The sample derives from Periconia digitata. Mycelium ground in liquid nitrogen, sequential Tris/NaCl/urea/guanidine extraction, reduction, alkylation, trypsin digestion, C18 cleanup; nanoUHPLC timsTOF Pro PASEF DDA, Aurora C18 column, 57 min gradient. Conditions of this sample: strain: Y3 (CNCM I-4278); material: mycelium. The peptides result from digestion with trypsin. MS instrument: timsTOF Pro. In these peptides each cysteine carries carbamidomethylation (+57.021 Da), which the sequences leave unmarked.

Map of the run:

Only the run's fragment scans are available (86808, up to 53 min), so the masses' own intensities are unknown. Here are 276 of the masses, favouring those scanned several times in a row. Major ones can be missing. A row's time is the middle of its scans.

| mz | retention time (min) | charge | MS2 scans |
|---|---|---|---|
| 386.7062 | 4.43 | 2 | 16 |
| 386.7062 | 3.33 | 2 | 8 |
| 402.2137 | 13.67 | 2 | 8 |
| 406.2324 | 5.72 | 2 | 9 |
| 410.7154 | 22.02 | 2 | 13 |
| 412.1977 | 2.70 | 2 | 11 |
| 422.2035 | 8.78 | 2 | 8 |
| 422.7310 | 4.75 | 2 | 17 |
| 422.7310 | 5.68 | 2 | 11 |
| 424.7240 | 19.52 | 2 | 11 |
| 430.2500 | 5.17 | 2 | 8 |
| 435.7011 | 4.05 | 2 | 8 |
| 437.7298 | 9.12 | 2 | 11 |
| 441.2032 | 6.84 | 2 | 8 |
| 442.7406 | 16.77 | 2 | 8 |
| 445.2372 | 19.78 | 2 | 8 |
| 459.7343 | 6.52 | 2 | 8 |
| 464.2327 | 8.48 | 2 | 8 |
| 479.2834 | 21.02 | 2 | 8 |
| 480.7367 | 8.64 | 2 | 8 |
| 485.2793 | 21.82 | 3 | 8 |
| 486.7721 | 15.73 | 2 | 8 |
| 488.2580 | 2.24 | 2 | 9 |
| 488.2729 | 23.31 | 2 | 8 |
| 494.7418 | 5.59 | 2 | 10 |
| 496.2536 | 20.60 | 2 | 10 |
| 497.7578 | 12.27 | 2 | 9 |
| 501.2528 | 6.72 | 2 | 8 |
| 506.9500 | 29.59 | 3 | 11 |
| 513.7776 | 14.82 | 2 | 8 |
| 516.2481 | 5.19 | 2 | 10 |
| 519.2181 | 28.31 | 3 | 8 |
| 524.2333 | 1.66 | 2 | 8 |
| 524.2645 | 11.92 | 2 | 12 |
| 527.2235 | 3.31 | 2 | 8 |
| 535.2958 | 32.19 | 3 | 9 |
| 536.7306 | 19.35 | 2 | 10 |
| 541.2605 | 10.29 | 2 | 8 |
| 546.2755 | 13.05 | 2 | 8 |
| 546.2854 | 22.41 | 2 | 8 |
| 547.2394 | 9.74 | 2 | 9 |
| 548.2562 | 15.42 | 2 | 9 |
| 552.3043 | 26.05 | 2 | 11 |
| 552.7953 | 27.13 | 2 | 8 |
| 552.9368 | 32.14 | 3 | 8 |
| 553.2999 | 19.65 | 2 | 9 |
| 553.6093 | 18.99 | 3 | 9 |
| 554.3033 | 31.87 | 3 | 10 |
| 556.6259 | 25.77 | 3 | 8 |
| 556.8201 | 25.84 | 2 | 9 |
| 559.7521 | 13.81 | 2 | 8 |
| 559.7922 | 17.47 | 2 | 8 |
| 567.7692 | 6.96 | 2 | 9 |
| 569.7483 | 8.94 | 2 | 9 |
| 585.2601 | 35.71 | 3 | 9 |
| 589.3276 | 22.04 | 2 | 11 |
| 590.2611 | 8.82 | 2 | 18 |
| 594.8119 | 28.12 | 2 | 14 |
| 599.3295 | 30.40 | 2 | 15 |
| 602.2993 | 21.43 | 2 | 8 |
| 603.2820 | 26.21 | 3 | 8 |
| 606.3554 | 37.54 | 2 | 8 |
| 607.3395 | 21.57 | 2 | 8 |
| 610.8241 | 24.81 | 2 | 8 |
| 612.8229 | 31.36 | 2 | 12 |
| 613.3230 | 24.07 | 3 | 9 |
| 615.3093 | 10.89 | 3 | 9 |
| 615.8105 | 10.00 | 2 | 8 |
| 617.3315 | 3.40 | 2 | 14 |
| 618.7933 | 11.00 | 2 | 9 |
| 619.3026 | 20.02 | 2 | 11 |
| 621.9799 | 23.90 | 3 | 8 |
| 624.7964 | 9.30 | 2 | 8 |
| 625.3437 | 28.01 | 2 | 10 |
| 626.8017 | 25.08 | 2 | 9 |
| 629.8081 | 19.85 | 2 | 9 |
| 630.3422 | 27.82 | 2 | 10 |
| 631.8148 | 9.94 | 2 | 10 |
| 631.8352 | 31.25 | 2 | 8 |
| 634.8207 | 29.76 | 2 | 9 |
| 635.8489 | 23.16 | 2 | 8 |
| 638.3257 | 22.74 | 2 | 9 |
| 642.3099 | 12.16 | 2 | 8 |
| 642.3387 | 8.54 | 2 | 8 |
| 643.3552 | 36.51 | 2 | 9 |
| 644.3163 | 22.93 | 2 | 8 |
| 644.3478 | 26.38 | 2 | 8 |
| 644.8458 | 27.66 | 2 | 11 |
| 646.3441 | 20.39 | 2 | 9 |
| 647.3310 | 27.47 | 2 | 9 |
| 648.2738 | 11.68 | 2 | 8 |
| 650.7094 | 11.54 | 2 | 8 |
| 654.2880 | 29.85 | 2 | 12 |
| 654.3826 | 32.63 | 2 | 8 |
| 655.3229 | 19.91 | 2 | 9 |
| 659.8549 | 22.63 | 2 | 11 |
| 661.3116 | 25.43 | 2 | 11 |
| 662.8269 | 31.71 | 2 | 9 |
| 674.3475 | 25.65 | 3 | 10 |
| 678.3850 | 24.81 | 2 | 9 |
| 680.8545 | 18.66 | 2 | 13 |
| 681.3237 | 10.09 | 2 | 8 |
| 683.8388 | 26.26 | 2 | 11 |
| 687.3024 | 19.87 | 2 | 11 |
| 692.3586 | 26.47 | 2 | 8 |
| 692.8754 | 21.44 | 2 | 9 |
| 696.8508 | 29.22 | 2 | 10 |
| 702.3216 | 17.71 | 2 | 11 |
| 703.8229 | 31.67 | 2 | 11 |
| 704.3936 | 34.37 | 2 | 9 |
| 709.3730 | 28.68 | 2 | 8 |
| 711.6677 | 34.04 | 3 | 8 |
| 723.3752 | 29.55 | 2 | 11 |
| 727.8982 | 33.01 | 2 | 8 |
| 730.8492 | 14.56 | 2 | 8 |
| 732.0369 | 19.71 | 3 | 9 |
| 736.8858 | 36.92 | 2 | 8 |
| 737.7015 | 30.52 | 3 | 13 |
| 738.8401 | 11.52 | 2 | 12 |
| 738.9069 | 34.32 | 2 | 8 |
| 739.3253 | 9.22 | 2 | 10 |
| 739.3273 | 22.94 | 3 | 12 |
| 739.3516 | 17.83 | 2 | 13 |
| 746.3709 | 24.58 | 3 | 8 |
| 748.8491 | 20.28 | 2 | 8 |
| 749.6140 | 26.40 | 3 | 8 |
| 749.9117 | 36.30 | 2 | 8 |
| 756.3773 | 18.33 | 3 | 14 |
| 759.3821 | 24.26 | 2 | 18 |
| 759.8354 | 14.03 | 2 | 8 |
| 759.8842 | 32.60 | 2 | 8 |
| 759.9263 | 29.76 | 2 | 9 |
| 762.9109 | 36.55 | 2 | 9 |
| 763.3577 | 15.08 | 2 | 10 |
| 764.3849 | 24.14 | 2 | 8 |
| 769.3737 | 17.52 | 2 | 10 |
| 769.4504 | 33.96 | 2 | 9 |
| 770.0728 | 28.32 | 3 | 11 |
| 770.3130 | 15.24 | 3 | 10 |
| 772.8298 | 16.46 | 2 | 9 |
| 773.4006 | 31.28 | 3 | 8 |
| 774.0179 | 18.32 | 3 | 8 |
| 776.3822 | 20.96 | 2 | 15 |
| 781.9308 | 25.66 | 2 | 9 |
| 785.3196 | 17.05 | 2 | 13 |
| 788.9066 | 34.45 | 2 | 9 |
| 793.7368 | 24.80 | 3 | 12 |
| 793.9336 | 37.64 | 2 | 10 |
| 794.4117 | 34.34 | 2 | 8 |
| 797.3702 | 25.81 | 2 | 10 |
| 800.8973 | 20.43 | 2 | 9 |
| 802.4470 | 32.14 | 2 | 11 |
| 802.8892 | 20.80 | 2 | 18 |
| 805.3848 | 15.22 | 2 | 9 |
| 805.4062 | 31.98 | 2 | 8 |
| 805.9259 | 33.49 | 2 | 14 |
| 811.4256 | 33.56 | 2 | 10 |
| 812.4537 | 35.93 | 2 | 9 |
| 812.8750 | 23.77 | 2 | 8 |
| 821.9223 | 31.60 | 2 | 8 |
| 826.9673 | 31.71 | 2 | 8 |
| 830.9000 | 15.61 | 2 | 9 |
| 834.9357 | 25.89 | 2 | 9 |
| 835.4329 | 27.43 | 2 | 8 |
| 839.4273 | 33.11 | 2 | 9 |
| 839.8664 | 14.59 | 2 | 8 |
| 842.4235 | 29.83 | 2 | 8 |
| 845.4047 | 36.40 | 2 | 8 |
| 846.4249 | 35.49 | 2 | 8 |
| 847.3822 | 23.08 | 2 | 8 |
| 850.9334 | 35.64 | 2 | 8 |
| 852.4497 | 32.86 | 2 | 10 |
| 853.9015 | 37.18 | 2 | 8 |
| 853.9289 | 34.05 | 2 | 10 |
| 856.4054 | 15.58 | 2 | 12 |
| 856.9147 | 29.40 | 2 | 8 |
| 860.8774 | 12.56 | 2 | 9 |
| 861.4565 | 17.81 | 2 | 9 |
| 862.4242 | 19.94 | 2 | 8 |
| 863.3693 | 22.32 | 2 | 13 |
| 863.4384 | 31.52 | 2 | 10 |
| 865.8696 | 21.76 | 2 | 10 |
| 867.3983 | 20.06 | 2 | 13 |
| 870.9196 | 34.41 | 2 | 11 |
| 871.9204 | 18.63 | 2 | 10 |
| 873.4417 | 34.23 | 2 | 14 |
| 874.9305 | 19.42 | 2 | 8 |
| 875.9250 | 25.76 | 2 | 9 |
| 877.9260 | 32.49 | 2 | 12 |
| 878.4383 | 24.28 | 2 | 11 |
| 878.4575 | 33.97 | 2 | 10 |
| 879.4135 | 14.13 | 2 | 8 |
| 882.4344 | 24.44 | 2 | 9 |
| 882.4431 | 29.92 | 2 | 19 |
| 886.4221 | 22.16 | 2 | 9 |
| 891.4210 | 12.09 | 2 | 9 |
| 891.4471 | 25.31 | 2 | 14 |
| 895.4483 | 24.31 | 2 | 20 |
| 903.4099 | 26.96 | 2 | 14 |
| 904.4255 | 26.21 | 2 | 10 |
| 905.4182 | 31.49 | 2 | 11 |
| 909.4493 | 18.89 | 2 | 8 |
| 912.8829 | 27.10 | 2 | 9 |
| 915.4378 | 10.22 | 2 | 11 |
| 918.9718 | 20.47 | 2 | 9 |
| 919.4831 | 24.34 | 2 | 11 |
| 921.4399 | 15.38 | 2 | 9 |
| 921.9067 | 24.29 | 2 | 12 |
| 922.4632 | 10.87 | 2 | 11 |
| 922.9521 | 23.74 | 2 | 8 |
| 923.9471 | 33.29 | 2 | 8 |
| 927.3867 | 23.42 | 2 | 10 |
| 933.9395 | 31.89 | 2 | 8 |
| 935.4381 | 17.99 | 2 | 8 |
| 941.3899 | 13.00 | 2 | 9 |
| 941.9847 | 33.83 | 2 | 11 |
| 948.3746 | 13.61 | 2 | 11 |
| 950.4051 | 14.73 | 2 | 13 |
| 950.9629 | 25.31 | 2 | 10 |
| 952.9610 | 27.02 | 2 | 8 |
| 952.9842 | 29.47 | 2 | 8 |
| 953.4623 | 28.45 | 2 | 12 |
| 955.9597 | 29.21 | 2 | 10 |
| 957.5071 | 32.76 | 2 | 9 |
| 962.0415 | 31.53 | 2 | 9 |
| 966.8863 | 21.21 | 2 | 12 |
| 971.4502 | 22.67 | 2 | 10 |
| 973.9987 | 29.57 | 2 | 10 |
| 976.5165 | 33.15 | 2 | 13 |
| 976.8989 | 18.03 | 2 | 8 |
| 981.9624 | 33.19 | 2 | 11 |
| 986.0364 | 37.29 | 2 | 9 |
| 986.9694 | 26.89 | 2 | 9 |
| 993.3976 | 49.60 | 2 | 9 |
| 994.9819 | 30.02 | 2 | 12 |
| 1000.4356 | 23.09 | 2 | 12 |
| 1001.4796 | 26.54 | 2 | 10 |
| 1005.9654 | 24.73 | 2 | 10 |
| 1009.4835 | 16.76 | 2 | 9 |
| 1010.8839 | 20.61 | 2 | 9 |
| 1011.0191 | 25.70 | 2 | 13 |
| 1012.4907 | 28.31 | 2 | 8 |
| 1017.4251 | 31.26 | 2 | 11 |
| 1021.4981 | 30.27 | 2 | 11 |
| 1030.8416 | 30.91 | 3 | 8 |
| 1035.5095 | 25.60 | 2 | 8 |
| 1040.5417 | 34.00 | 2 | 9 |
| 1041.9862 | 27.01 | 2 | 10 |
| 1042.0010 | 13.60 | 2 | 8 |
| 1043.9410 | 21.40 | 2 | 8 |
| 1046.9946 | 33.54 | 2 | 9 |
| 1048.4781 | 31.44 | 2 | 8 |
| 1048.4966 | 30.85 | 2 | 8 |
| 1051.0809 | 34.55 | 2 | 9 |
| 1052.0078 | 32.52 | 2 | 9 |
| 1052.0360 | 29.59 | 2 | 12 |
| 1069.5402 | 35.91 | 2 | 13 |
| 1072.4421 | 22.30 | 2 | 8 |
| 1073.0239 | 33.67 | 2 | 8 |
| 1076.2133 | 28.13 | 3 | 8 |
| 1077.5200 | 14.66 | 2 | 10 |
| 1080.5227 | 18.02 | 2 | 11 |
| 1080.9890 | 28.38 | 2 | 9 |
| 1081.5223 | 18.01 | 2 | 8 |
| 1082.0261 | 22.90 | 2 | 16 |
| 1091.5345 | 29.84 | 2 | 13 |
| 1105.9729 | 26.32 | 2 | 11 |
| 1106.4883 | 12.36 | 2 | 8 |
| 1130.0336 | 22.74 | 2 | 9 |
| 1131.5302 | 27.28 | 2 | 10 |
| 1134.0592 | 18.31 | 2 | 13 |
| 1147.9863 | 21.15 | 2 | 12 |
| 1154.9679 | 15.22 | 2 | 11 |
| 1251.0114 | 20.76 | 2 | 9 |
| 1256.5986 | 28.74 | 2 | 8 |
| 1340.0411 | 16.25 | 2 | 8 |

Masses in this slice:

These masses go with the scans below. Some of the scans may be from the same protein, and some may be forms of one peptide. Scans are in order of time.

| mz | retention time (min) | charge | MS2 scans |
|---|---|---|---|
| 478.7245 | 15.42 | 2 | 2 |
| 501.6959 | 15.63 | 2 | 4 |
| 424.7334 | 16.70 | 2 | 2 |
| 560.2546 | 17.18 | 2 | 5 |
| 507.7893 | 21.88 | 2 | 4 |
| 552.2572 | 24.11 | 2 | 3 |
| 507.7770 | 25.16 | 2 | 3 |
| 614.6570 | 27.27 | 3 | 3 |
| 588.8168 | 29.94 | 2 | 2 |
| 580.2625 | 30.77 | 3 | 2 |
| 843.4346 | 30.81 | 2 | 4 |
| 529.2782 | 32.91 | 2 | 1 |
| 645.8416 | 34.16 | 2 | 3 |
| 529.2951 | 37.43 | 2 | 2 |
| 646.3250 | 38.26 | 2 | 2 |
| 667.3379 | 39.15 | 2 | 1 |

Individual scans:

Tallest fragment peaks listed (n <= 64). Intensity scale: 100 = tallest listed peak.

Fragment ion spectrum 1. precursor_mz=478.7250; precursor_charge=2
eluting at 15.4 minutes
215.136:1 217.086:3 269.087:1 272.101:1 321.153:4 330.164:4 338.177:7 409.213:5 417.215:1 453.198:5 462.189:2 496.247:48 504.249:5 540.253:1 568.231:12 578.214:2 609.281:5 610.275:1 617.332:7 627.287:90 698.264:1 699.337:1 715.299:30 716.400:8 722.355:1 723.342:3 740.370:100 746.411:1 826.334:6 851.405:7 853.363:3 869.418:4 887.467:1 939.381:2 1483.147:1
Best hit: SELMSAYR [99%]
Peaks accounted for: 338.177 = y2 +YR | 409.213 = y3 +A | 496.247 = y4 +S | 627.287 = y5 +M | 740.370 = y6 +L | 869.418 = y7 +E | 217.086 = b2 +SE | 330.164 = b3 +L | 321.153 = y2-NH3 | 609.281 = y5-H2O | 610.275 = y5-NH3 | 722.355 = y6-H2O | 723.342 = y6-NH3 | 851.405 = y7-H2O

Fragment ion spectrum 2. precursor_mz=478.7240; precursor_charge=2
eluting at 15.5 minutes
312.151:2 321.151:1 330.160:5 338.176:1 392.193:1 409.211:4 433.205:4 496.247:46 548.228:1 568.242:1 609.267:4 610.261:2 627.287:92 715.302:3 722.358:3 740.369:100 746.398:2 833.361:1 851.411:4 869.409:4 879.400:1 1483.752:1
The same precursor as scan 1 and at about the same time. Shared peaks include scan 1's b3, y2, y3, y4, y5, y6 and y7.
Best hit: SELMSAYR [99%]
Peaks accounted for: 338.176 = y2 +YR | 409.211 = y3 +A | 496.247 = y4 +S | 627.287 = y5 +M | 740.369 = y6 +L | 869.409 = y7 +E | 330.160 = b3 +SEL | 548.228 = b5 +MS | 321.151 = y2-NH3 | 392.193 = y3-NH3 | 609.267 = y5-H2O | 610.261 = y5-NH3 | 722.358 = y6-H2O | 851.411 = y7-H2O | 312.151 = b3-H2O

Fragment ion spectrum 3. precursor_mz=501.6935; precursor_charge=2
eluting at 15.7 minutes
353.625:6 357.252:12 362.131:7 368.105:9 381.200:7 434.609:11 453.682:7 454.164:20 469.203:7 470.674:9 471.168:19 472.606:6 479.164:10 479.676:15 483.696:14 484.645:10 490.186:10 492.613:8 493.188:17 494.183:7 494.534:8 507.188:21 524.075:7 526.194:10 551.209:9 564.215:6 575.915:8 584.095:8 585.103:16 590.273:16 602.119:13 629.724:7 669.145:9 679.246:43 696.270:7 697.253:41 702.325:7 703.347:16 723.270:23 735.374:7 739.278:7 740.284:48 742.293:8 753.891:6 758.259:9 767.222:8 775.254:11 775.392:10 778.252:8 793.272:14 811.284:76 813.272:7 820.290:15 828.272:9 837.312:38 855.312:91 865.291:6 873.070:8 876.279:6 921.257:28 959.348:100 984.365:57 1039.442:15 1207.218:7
Best hit: none found

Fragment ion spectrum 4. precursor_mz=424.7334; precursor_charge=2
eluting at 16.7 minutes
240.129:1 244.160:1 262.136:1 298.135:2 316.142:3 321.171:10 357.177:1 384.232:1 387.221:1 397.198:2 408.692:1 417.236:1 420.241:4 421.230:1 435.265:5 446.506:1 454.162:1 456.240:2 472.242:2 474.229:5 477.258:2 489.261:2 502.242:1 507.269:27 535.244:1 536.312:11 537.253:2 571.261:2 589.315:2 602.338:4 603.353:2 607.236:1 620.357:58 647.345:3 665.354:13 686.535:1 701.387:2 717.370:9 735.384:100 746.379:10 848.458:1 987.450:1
Best hit: IDLSVSSK [99%]
Peaks accounted for: 321.171 = y3 +SSK | 420.241 = y4 +V | 507.269 = y5 +S | 620.357 = y6 +L | 735.384 = y7 +D | 489.261 = y5-H2O | 602.338 = y6-H2O | 717.370 = y7-H2O | 848.458 = prec | 387.221 = int LSVS

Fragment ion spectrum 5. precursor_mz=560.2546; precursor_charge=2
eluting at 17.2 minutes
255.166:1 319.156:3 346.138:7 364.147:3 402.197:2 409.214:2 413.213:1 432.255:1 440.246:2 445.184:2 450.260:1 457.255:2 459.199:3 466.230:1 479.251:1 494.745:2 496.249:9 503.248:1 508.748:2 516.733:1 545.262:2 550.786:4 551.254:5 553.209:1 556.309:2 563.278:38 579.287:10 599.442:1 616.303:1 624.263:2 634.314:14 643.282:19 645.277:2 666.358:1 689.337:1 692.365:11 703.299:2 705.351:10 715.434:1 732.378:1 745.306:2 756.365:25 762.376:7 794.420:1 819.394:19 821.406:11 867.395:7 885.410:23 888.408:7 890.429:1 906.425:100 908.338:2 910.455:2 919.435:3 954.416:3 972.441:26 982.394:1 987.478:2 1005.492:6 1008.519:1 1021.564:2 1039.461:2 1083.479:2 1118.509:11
Best hit: FSELM(+15.99)SAYR [99%]
Peaks accounted for: 409.214 = y3 +AYR | 496.249 = y4 +S | 643.282 = y5 +M(+15.99) | 756.365 = y6 +L | 885.410 = y7 +E | 972.441 = y8 +S | 364.147 = b3 +FSE | 624.263 = b5 +LM(+15.99) | 579.287 = y5-CH4SO | 692.365 = y6-CH4SO | 821.406 = y7-CH4SO | 867.395 = y7-H2O | 954.416 = y8-H2O | 346.138 = b3-H2O | 551.254 = prec-H2O(2+)

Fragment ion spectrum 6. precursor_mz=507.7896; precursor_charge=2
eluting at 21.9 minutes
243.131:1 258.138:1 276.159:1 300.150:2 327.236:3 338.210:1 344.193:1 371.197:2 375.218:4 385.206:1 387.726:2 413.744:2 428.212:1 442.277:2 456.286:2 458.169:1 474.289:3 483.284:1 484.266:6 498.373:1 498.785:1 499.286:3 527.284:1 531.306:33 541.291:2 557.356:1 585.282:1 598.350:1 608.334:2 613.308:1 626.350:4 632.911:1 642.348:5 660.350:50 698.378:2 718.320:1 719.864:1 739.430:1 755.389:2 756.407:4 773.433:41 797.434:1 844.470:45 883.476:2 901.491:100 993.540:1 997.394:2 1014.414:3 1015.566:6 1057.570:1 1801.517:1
Best hit: LGALEGVVEK [99%]
Peaks accounted for: 375.218 = y3 +VEK | 474.289 = y4 +V | 531.306 = y5 +G | 660.350 = y6 +E | 773.433 = y7 +L | 844.470 = y8 +A | 901.491 = y9 +G | 484.266 = b5 | 541.291 = b6 +G | 739.430 = b8 +VV | 258.138 = y2-H2O | 642.348 = y6-H2O | 756.407 = y7-NH3 | 883.476 = y9-H2O | 498.785 = prec-H2O(2+) | 499.286 = prec-NH3(2+) | 243.131 = int LE | 300.150 = int LEG | 385.206 = int EGVV

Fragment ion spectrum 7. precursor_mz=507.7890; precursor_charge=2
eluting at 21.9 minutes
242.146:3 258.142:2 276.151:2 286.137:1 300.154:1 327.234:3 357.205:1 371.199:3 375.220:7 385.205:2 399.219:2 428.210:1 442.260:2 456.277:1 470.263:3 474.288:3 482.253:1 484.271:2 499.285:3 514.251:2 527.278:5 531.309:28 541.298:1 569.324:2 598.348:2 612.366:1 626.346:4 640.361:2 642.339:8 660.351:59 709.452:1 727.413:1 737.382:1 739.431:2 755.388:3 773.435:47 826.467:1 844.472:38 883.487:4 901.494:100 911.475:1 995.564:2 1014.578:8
Same precursor as scan 6 and at about the same time. The peaks in common include that scan's b8, y3, y4, y5, y6, y7, y8 and y9.
Best hit: LGALEGVVEK [99%]
Peaks accounted for: 276.151 = y2 +EK | 375.220 = y3 +V | 474.288 = y4 +V | 531.309 = y5 +G | 660.351 = y6 +E | 773.435 = y7 +L | 844.472 = y8 +A | 901.494 = y9 +G | 242.146 = b3 +LGA | 484.271 = b5 +LE | 541.298 = b6 +G | 640.361 = b7 +V | 739.431 = b8 +V | 258.142 = y2-H2O | 357.205 = y3-H2O | 456.277 = y4-H2O | 642.339 = y6-H2O | 826.467 = y8-H2O | 883.487 = y9-H2O | 612.366 = a7 | 499.285 = prec-NH3(2+) | 1014.578 = prec | 286.137 = int EGV | 300.154 = int LEG | 385.205 = int EGVV | 399.219 = int LEGV

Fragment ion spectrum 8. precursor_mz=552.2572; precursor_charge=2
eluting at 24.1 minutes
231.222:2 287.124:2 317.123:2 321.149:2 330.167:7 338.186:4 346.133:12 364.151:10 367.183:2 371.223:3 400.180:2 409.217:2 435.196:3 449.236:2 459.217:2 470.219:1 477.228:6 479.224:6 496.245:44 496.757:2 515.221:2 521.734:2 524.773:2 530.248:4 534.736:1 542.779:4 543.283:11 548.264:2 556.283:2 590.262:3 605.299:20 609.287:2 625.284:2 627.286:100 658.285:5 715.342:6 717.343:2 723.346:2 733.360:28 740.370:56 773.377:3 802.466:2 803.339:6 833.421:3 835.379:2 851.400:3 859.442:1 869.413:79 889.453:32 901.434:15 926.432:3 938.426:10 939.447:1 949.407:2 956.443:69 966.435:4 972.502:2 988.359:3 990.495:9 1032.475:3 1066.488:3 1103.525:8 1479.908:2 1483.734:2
Relative to scan 5, the neutral mass is about 15.99 Da lighter. Shared peaks include scan 5's b3, y3 and y4. Moved by the same mass: that scan's y5 to 627.286, y6 to 740.370, y7 to 869.413, y8 to 956.443.
Best hit: FSELMSAYR [99%]
Peaks accounted for: 409.217 = y3 +AYR | 496.245 = y4 +S | 627.286 = y5 +M | 740.370 = y6 +L | 869.413 = y7 +E | 956.443 = y8 +S | 364.151 = b3 +FSE | 477.228 = b4 +L | 321.149 = y2-NH3 | 479.224 = y4-NH3 | 723.346 = y6-NH3 | 851.400 = y7-H2O | 938.426 = y8-H2O | 470.219 = y8-NH3(2+) | 346.133 = b3-H2O | 459.217 = b4-H2O | 590.262 = b5-H2O | 449.236 = a4
Likely co-fragmented peptide: LTGVQGLMER (2+, m/z 552.29): 371.223 = b4 | 435.196 = y3 | 605.299 = y5 | 733.360 = y6 | 889.453 = y8 | 990.495 = y9

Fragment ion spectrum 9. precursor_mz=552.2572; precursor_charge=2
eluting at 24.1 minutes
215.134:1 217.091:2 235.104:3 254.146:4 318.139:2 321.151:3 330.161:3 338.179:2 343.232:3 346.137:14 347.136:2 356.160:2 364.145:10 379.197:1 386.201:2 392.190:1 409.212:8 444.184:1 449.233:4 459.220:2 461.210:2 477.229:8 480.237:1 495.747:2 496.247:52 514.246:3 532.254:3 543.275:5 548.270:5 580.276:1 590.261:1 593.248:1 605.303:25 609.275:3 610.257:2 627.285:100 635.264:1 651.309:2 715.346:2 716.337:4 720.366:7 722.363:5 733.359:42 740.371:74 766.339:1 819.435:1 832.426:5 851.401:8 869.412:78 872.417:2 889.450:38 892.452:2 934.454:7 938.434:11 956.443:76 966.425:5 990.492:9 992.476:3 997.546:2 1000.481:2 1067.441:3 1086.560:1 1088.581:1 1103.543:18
Same precursor as scan 8 and at about the same time. The peaks in common include scan 8's b3, b4, y3, y4, y5, y6, y7 and y8.
Best hit: FSELMSAYR [99%]
Peaks accounted for: 338.179 = y2 +YR | 409.212 = y3 +A | 496.247 = y4 +S | 627.285 = y5 +M | 740.371 = y6 +L | 869.412 = y7 +E | 956.443 = y8 +S | 235.104 = b2 +FS | 364.145 = b3 +E | 477.229 = b4 +L | 766.339 = b7 +MSA | 321.151 = y2-NH3 | 392.190 = y3-NH3 | 609.275 = y5-H2O | 610.257 = y5-NH3 | 722.363 = y6-H2O | 851.401 = y7-H2O | 938.434 = y8-H2O | 217.091 = b2-H2O | 346.137 = b3-H2O | 459.220 = b4-H2O | 590.261 = b5-H2O | 449.233 = a4 | 330.161 = int SEL
Likely co-fragmented peptide: LTGVQGLMER (2+, m/z 552.29): 605.303 = y5 | 733.359 = y6 | 832.426 = y7 | 889.450 = y8 | 990.492 = y9

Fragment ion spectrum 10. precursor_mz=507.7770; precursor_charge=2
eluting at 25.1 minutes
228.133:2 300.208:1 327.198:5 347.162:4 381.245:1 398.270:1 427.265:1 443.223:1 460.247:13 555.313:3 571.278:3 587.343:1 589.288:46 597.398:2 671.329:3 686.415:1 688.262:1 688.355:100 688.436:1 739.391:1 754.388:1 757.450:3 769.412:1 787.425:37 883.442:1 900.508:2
Best hit: GGLVVEIGDR [99%]
Peaks accounted for: 347.162 = y3 +GDR | 460.247 = y4 +I | 589.288 = y5 +E | 688.355 = y6 +V | 787.425 = y7 +V | 900.508 = y8 +L | 228.133 = b3 +GGL | 327.198 = b4 +V | 555.313 = b6 +VE | 443.223 = y4-NH3 | 571.278 = y5-H2O | 671.329 = y6-NH3 | 769.412 = y7-H2O

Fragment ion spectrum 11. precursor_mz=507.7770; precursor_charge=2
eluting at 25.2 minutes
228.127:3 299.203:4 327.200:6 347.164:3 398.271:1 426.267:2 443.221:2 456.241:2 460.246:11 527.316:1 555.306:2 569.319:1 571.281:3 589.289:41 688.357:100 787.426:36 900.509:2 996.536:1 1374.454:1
Same precursor as scan 10 and at about the same time. Recurring here: scan 10's b4, b6, y3, y4, y5, y6, y7 and y8.
Best hit: GGLVVEIGDR [99%]
Peaks accounted for: 347.164 = y3 +GDR | 460.246 = y4 +I | 589.289 = y5 +E | 688.357 = y6 +V | 787.426 = y7 +V | 900.509 = y8 +L | 327.200 = b4 | 426.267 = b5 +V | 555.306 = b6 +E | 443.221 = y4-NH3 | 571.281 = y5-H2O | 299.203 = a4 | 398.271 = a5 | 527.316 = a6

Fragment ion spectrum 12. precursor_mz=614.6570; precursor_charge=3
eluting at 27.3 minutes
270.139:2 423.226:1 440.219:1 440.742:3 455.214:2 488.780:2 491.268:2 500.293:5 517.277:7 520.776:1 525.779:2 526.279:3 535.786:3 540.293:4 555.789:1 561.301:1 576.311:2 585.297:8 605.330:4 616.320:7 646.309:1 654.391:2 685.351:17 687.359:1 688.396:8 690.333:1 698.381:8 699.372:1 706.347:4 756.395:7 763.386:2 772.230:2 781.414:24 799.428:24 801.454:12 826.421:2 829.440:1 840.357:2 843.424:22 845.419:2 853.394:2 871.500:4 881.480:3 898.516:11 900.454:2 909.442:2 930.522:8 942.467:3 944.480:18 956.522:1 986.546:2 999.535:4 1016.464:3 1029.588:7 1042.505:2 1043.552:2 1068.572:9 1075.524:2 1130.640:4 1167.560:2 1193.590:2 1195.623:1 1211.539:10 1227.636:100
Best hit: RGEIELTVTSAAPLDNR [99%]
Peaks accounted for: 517.277 = y4 | 685.351 = y6 +AP | 756.395 = y7 +A | 843.424 = y8 +S | 944.480 = y9 +T | 1043.552 = y10 +V | 585.297 = b5 | 698.381 = b6 +L | 799.428 = b7 +T | 898.516 = b8 +V | 999.535 = b9 +T | 826.421 = y8-NH3 | 781.414 = b7-H2O | 881.480 = b8-NH3 | 440.742 = b8-H2O(2+) | 491.268 = b9-H2O(2+) | 1068.572 = b10-H2O

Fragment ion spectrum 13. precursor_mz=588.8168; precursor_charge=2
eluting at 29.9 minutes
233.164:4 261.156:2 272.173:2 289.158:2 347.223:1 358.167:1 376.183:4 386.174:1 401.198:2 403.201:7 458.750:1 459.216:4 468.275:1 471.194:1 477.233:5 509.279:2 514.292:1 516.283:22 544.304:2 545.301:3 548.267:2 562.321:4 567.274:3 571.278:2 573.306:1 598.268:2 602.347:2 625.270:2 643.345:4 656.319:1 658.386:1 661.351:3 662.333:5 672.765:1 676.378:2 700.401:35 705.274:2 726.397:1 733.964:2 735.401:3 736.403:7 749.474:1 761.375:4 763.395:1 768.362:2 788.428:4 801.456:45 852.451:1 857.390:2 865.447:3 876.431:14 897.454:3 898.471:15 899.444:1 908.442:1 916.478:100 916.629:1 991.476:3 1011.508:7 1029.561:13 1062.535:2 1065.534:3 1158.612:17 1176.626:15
Best hit: FLDTLALNNR [99%]
Peaks accounted for: 289.158 = y2 +NR | 403.201 = y3 +N | 516.283 = y4 +L | 700.401 = y6 +LA | 801.456 = y7 +T | 916.478 = y8 +D | 458.750 = y8(2+) | 1029.561 = y9 +L | 261.156 = b2 +FL | 376.183 = b3 +D | 477.233 = b4 +T | 661.351 = b6 +LA | 386.174 = y3-NH3 | 898.471 = y8-H2O | 899.444 = y8-NH3 | 358.167 = b3-H2O | 459.216 = b4-H2O | 643.345 = b6-H2O | 233.164 = a2 | 1176.626 = prec | 401.198 = int DTLA

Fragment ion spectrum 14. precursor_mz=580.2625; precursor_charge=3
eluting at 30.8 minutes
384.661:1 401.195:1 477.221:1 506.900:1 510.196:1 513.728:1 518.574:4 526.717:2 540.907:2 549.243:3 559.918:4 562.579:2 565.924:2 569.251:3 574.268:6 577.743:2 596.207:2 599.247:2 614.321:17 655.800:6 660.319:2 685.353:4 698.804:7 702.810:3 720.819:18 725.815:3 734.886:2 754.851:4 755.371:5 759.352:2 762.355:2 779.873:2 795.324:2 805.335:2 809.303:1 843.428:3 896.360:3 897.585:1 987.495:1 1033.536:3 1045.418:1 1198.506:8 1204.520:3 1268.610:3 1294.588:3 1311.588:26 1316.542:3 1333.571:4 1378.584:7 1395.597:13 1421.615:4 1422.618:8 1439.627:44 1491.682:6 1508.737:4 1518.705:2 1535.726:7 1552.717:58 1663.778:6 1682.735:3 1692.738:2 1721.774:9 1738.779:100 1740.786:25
Best hit: no confident match

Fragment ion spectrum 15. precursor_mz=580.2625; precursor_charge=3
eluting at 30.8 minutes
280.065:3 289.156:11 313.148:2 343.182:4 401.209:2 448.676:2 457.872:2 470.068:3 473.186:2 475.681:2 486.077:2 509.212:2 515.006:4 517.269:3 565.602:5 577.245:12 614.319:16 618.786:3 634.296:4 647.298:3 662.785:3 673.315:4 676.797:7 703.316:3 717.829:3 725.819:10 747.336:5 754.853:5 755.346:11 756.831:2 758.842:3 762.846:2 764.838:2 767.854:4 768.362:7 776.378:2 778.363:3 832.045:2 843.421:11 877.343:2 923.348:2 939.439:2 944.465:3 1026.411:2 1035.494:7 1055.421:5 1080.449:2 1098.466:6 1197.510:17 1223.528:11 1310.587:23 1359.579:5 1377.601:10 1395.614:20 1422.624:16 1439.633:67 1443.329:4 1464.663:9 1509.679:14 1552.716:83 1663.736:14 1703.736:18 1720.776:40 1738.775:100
Best hit: no reliable match

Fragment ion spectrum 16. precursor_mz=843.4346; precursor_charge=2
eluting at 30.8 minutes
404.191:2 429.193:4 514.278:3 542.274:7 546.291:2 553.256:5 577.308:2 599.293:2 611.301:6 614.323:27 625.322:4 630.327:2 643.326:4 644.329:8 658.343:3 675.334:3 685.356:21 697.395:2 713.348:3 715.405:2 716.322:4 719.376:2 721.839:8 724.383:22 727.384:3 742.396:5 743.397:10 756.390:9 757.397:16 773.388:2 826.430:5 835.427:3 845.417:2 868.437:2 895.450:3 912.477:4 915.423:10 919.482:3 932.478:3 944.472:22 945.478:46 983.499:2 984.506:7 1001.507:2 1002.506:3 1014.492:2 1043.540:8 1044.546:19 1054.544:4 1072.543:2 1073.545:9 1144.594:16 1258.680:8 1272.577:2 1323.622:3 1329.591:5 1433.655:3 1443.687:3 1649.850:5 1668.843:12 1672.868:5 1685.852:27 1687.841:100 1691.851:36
Relative to scan 12, this peptide measures about 156.09 Da lighter. Recurring here: scan 12's y6, y7, y9 and y10. Shifted by that mass: scan 12's b5 to 429.193 (b4 here), b6 to 542.274 (b5 here), b7 to 643.326 (b6 here).
Best hit: GEIELTVTSAAPLDNR [99%]
Peaks accounted for: 404.191 = y3 +DNR | 614.323 = y5 +PL | 685.356 = y6 +A | 756.390 = y7 +A | 944.472 = y9 +TS | 1043.540 = y10 +V | 1144.594 = y11 +T | 429.193 = b4 | 542.274 = b5 +L | 643.326 = b6 +T | 742.396 = b7 +V | 1001.507 = b10 +TSA | 1072.543 = b11 +A | 625.322 = b6-H2O | 724.383 = b7-H2O | 912.477 = b9-H2O | 983.499 = b10-H2O | 1054.544 = b11-H2O | 1044.546 = a11 | 1685.852 = prec

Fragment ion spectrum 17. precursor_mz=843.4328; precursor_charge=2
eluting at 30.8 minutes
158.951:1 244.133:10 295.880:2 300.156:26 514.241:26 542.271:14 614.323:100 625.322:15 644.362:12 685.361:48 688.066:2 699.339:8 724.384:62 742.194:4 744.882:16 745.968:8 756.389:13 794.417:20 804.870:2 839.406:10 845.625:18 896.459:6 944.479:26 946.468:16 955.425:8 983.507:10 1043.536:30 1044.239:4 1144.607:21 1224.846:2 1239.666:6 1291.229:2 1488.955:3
Same precursor as scan 16 and at about the same time. The peaks in common include that scan's y5, y6, y7, y9, y10 and y11.
Best hit: GEIELTVTSAAPLDNR [90%]
Peaks accounted for: 614.323 = y5 | 685.361 = y6 +A | 756.389 = y7 +A | 944.479 = y9 +TS | 1043.536 = y10 +V | 1144.607 = y11 +T | 300.156 = b3 +GEI | 1239.666 = y12-H2O | 625.322 = b6-H2O | 724.384 = b7-H2O | 983.507 = b10-H2O

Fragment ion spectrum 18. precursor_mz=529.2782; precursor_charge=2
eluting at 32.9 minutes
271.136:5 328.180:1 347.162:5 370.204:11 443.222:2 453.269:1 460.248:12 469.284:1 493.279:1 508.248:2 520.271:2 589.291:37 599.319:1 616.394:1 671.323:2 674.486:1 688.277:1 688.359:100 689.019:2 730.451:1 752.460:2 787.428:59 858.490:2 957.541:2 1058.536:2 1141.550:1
Against scan 10, this peptide measures about 43.00 Da heavier. Shared peaks include that scan's y3, y4, y5, y6 and y7. Moved by the same mass: that scan's b3 to 271.136, b4 to 370.204.
Best hit: (+43.01)-GGLVVEIGDR [80%]
Peaks accounted for: 347.162 = y3 +GDR | 460.248 = y4 +I | 589.291 = y5 +E | 688.359 = y6 +V | 787.428 = y7 +V | 957.541 = y9 +GL | 271.136 = b3 +(+43.01)-GGL | 370.204 = b4 +V | 469.284 = b5 +V | 443.222 = y4-NH3 | 671.323 = y6-NH3 | 520.271 = prec-H2O(2+)

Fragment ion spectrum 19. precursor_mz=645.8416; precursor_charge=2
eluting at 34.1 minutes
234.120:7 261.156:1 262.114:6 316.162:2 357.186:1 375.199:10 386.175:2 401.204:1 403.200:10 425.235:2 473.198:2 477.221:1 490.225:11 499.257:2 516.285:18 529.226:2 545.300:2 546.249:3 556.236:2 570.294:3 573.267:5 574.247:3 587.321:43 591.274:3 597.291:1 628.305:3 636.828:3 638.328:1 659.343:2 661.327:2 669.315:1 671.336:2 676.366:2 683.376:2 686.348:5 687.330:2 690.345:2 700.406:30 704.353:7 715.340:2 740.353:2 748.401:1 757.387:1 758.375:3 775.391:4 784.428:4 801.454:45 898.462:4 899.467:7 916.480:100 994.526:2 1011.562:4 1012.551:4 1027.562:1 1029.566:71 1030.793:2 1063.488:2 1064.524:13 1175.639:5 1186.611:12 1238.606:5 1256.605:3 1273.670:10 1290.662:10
Against scan 13, the neutral mass is about 114.05 Da heavier. The peaks in common include scan 13's y3, y4, y6, y7, y8 and y9. Shifted by that mass: that scan's b2 to 375.199 (b3 here), b3 to 490.225 (b4 here), b4 to 591.274 (b5 here), b6 to 775.391 (b7 here).
Best hit: NFLDTLALNNR [99%]
Peaks accounted for: 403.200 = y3 +NNR | 516.285 = y4 +L | 587.321 = y5 +A | 700.406 = y6 +L | 801.454 = y7 +T | 916.480 = y8 +D | 1029.566 = y9 +L | 262.114 = b2 +NF | 375.199 = b3 +L | 490.225 = b4 +D | 591.274 = b5 +T | 704.353 = b6 +L | 775.391 = b7 +A | 386.175 = y3-NH3 | 499.257 = y4-NH3 | 570.294 = y5-NH3 | 683.376 = y6-NH3 | 784.428 = y7-NH3 | 898.462 = y8-H2O | 899.467 = y8-NH3 | 1011.562 = y9-H2O | 1012.551 = y9-NH3 | 357.186 = b3-H2O | 473.198 = b4-NH3 | 573.267 = b5-H2O | 574.247 = b5-NH3 | 686.348 = b6-H2O | 687.330 = b6-NH3 | 757.387 = b7-H2O | 758.375 = b7-NH3 | 234.120 = a2 | 636.828 = prec-H2O(2+) | 1290.662 = prec | 261.156 = int FL

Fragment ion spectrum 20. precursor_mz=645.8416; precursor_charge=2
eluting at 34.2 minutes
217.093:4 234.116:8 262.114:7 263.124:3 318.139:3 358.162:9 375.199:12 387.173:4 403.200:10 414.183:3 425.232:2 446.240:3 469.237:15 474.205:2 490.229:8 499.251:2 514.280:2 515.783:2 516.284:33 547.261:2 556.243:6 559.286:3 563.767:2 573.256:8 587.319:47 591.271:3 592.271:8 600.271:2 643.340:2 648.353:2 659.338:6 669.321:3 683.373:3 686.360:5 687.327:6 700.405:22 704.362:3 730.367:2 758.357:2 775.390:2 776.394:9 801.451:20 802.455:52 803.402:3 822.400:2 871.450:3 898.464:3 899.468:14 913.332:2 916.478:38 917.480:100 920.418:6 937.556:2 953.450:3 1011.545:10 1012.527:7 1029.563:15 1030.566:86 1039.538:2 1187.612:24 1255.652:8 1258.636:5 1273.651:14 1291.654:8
The same precursor as scan 19 and at about the same time. Recurring here: scan 19's b7, y3, y4, y5, y6, y7, y8 and y9.
Best hit: NFLDTLALNNR [99%]
Peaks accounted for: 403.200 = y3 +NNR | 516.284 = y4 +L | 587.319 = y5 +A | 700.405 = y6 +L | 801.451 = y7 +T | 916.478 = y8 +D | 1029.563 = y9 +L | 262.114 = b2 +NF | 375.199 = b3 +L | 490.229 = b4 +D | 591.271 = b5 +T | 704.362 = b6 +L | 775.390 = b7 +A | 499.251 = y4-NH3 | 683.373 = y6-NH3 | 898.464 = y8-H2O | 1011.545 = y9-H2O | 1012.527 = y9-NH3 | 573.256 = b5-H2O | 687.327 = b6-NH3 | 758.357 = b7-NH3 | 871.450 = b8-NH3

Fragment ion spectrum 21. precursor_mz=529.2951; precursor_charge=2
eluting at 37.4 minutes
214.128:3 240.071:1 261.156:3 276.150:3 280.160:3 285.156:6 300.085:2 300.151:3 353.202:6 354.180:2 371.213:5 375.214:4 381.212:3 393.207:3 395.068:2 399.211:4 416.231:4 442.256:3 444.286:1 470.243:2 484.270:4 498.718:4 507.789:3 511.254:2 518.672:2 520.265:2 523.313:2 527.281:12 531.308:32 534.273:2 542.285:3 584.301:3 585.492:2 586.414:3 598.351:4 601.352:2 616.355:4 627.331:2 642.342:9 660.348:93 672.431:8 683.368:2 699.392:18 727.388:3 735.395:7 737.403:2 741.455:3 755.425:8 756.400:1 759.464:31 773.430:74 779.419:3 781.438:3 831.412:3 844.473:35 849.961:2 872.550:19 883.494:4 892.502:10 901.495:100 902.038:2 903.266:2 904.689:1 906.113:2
Compared with scan 6, this peptide measures about 43.01 Da heavier. Shared peaks include that scan's y5, y6, y7, y8 and y9. Shifted by that mass: scan 6's b5 to 527.281, b6 to 584.301.
Best hit: (+43.01)-LGALEGVVEK [85%]
Peaks accounted for: 276.150 = y2 +EK | 531.308 = y5 +GVV | 660.348 = y6 +E | 773.430 = y7 +L | 844.473 = y8 +A | 901.495 = y9 +G | 285.156 = b3 +(+43.01)-LGA | 527.281 = b5 +LE | 584.301 = b6 +G | 683.368 = b7 +V | 642.342 = y6-H2O | 755.425 = y7-H2O | 756.400 = y7-NH3 | 883.494 = y9-H2O | 442.256 = y9-H2O(2+) | 300.151 = int LEG

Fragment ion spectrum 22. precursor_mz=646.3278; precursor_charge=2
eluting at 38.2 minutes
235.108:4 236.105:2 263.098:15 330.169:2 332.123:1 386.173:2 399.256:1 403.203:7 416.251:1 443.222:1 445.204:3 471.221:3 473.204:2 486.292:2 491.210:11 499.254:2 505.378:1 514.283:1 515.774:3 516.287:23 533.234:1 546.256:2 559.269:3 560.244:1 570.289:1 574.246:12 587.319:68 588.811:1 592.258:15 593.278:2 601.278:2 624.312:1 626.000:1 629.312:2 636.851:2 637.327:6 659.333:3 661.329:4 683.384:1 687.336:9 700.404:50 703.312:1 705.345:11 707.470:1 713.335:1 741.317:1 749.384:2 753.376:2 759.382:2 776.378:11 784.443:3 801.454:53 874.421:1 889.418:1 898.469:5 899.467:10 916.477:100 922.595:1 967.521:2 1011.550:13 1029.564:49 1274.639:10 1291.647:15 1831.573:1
Compared with scan 19, this peptide measures about 0.97 Da heavier. Recurring here: scan 19's y3, y4, y5, y6, y7, y8 and y9. Moved by the same mass: scan 19's b4 to 491.210, b5 to 592.258, b7 to 776.378.
Best hit: N(+0.98)FLDTLALNNR [99%]
Peaks accounted for: 403.203 = y3 +NNR | 516.287 = y4 +L | 587.319 = y5 +A | 700.404 = y6 +L | 801.454 = y7 +T | 916.477 = y8 +D | 1029.564 = y9 +L | 588.811 = y10(2+) +F | 263.098 = b2 +N(+0.98)F | 491.210 = b4 +LD | 592.258 = b5 +T | 705.345 = b6 +L | 776.378 = b7 +A | 386.173 = y3-NH3 | 499.254 = y4-NH3 | 570.289 = y5-NH3 | 683.384 = y6-NH3 | 898.469 = y8-H2O | 1011.550 = y9-H2O | 473.204 = b4-H2O | 574.246 = b5-H2O | 687.336 = b6-H2O | 235.108 = a2 | 637.327 = prec-H2O(2+) | 399.256 = int TLAL

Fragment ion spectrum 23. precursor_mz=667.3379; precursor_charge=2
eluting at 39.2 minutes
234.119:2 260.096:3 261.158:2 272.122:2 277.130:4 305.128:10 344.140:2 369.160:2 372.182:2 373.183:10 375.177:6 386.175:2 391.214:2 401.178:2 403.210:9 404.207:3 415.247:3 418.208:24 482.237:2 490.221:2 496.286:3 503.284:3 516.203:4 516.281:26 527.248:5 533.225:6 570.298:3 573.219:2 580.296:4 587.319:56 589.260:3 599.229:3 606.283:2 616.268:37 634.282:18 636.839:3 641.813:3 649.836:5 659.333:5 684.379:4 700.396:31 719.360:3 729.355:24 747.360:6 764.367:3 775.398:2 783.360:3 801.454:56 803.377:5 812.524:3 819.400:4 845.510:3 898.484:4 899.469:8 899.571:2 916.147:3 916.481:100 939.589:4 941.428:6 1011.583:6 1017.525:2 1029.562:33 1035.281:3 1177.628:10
Relative to scan 19, this peptide measures about 42.99 Da heavier. Recurring here: scan 19's y3, y4, y5, y7, y8 and y9. Moved by the same mass: that scan's b4 to 533.225, b5 to 634.282, b6 to 747.360.
Best hit: (+43.01)-NFLDTLALNNR [90%]
Peaks accounted for: 403.210 = y3 +NNR | 516.281 = y4 +L | 587.319 = y5 +A | 801.454 = y7 +TL | 916.481 = y8 +D | 1029.562 = y9 +L | 305.128 = b2 +(+43.01)-NF | 418.208 = b3 +L | 533.225 = b4 +D | 634.282 = b5 +T | 747.360 = b6 +L | 386.175 = y3-NH3 | 570.298 = y5-NH3 | 898.484 = y8-H2O | 899.469 = y8-NH3 | 401.178 = b3-NH3 | 516.203 = b4-NH3 | 616.268 = b5-H2O | 729.355 = b6-H2O | 277.130 = a2 | 606.283 = a5 | 261.158 = int FL

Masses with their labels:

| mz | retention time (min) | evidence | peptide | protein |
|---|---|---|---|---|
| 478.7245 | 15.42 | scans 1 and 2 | SELMSAYR | ATP synthase subunit 5, mitochondrial (A0A9W4XPI7) |
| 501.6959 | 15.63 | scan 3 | not assigned | - |
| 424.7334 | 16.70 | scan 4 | IDLSVSSK | ATP synthase subunit 5, mitochondrial (A0A9W4XPI7) |
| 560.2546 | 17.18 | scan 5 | FSELM(+15.99)SAYR | ATP synthase subunit 5, mitochondrial (A0A9W4XPI7) |
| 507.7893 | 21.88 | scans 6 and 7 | LGALEGVVEK | ATP synthase subunit 5, mitochondrial (A0A9W4XPI7) |
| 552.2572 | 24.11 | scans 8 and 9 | FSELMSAYR | ATP synthase subunit 5, mitochondrial (A0A9W4XPI7) |
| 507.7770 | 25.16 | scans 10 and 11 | GGLVVEIGDR | ATP synthase subunit 5, mitochondrial (A0A9W4XPI7) |
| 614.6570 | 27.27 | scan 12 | RGEIELTVTSAAPLDNR | ATP synthase subunit 5, mitochondrial (A0A9W4XPI7) |
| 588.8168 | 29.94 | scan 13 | FLDTLALNNR | ATP synthase subunit 5, mitochondrial (A0A9W4XPI7) |
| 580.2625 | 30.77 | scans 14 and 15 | not assigned | - |
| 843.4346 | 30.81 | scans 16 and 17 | GEIELTVTSAAPLDNR | ATP synthase subunit 5, mitochondrial (A0A9W4XPI7) |
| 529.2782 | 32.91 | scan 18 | (+43.01)-GGLVVEIGDR (uncertain) | ATP synthase subunit 5, mitochondrial (A0A9W4XPI7), if the peptide is right |
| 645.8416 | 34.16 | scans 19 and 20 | NFLDTLALNNR | ATP synthase subunit 5, mitochondrial (A0A9W4XPI7) |
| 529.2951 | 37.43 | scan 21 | (+43.01)-LGALEGVVEK | ATP synthase subunit 5, mitochondrial (A0A9W4XPI7) |
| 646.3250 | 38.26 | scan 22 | N(+0.98)FLDTLALNNR | ATP synthase subunit 5, mitochondrial (A0A9W4XPI7) |
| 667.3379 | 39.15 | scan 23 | (+43.01)-NFLDTLALNNR | ATP synthase subunit 5, mitochondrial (A0A9W4XPI7) |

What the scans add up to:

- Scans 1, 2, 4, 5, 6, 7, 8, 9, 10, 11, 12, 13, 16, 17, 19, 20, 21, 22 and 23: 9 peptides of ATP synthase subunit 5, mitochondrial (PDIGIT_LOCUS12720, A0A9W4XPI7). These scans cover residues 124-169, 202-211 and 213-220 of its 232 residues. Scan 18 may belong here too.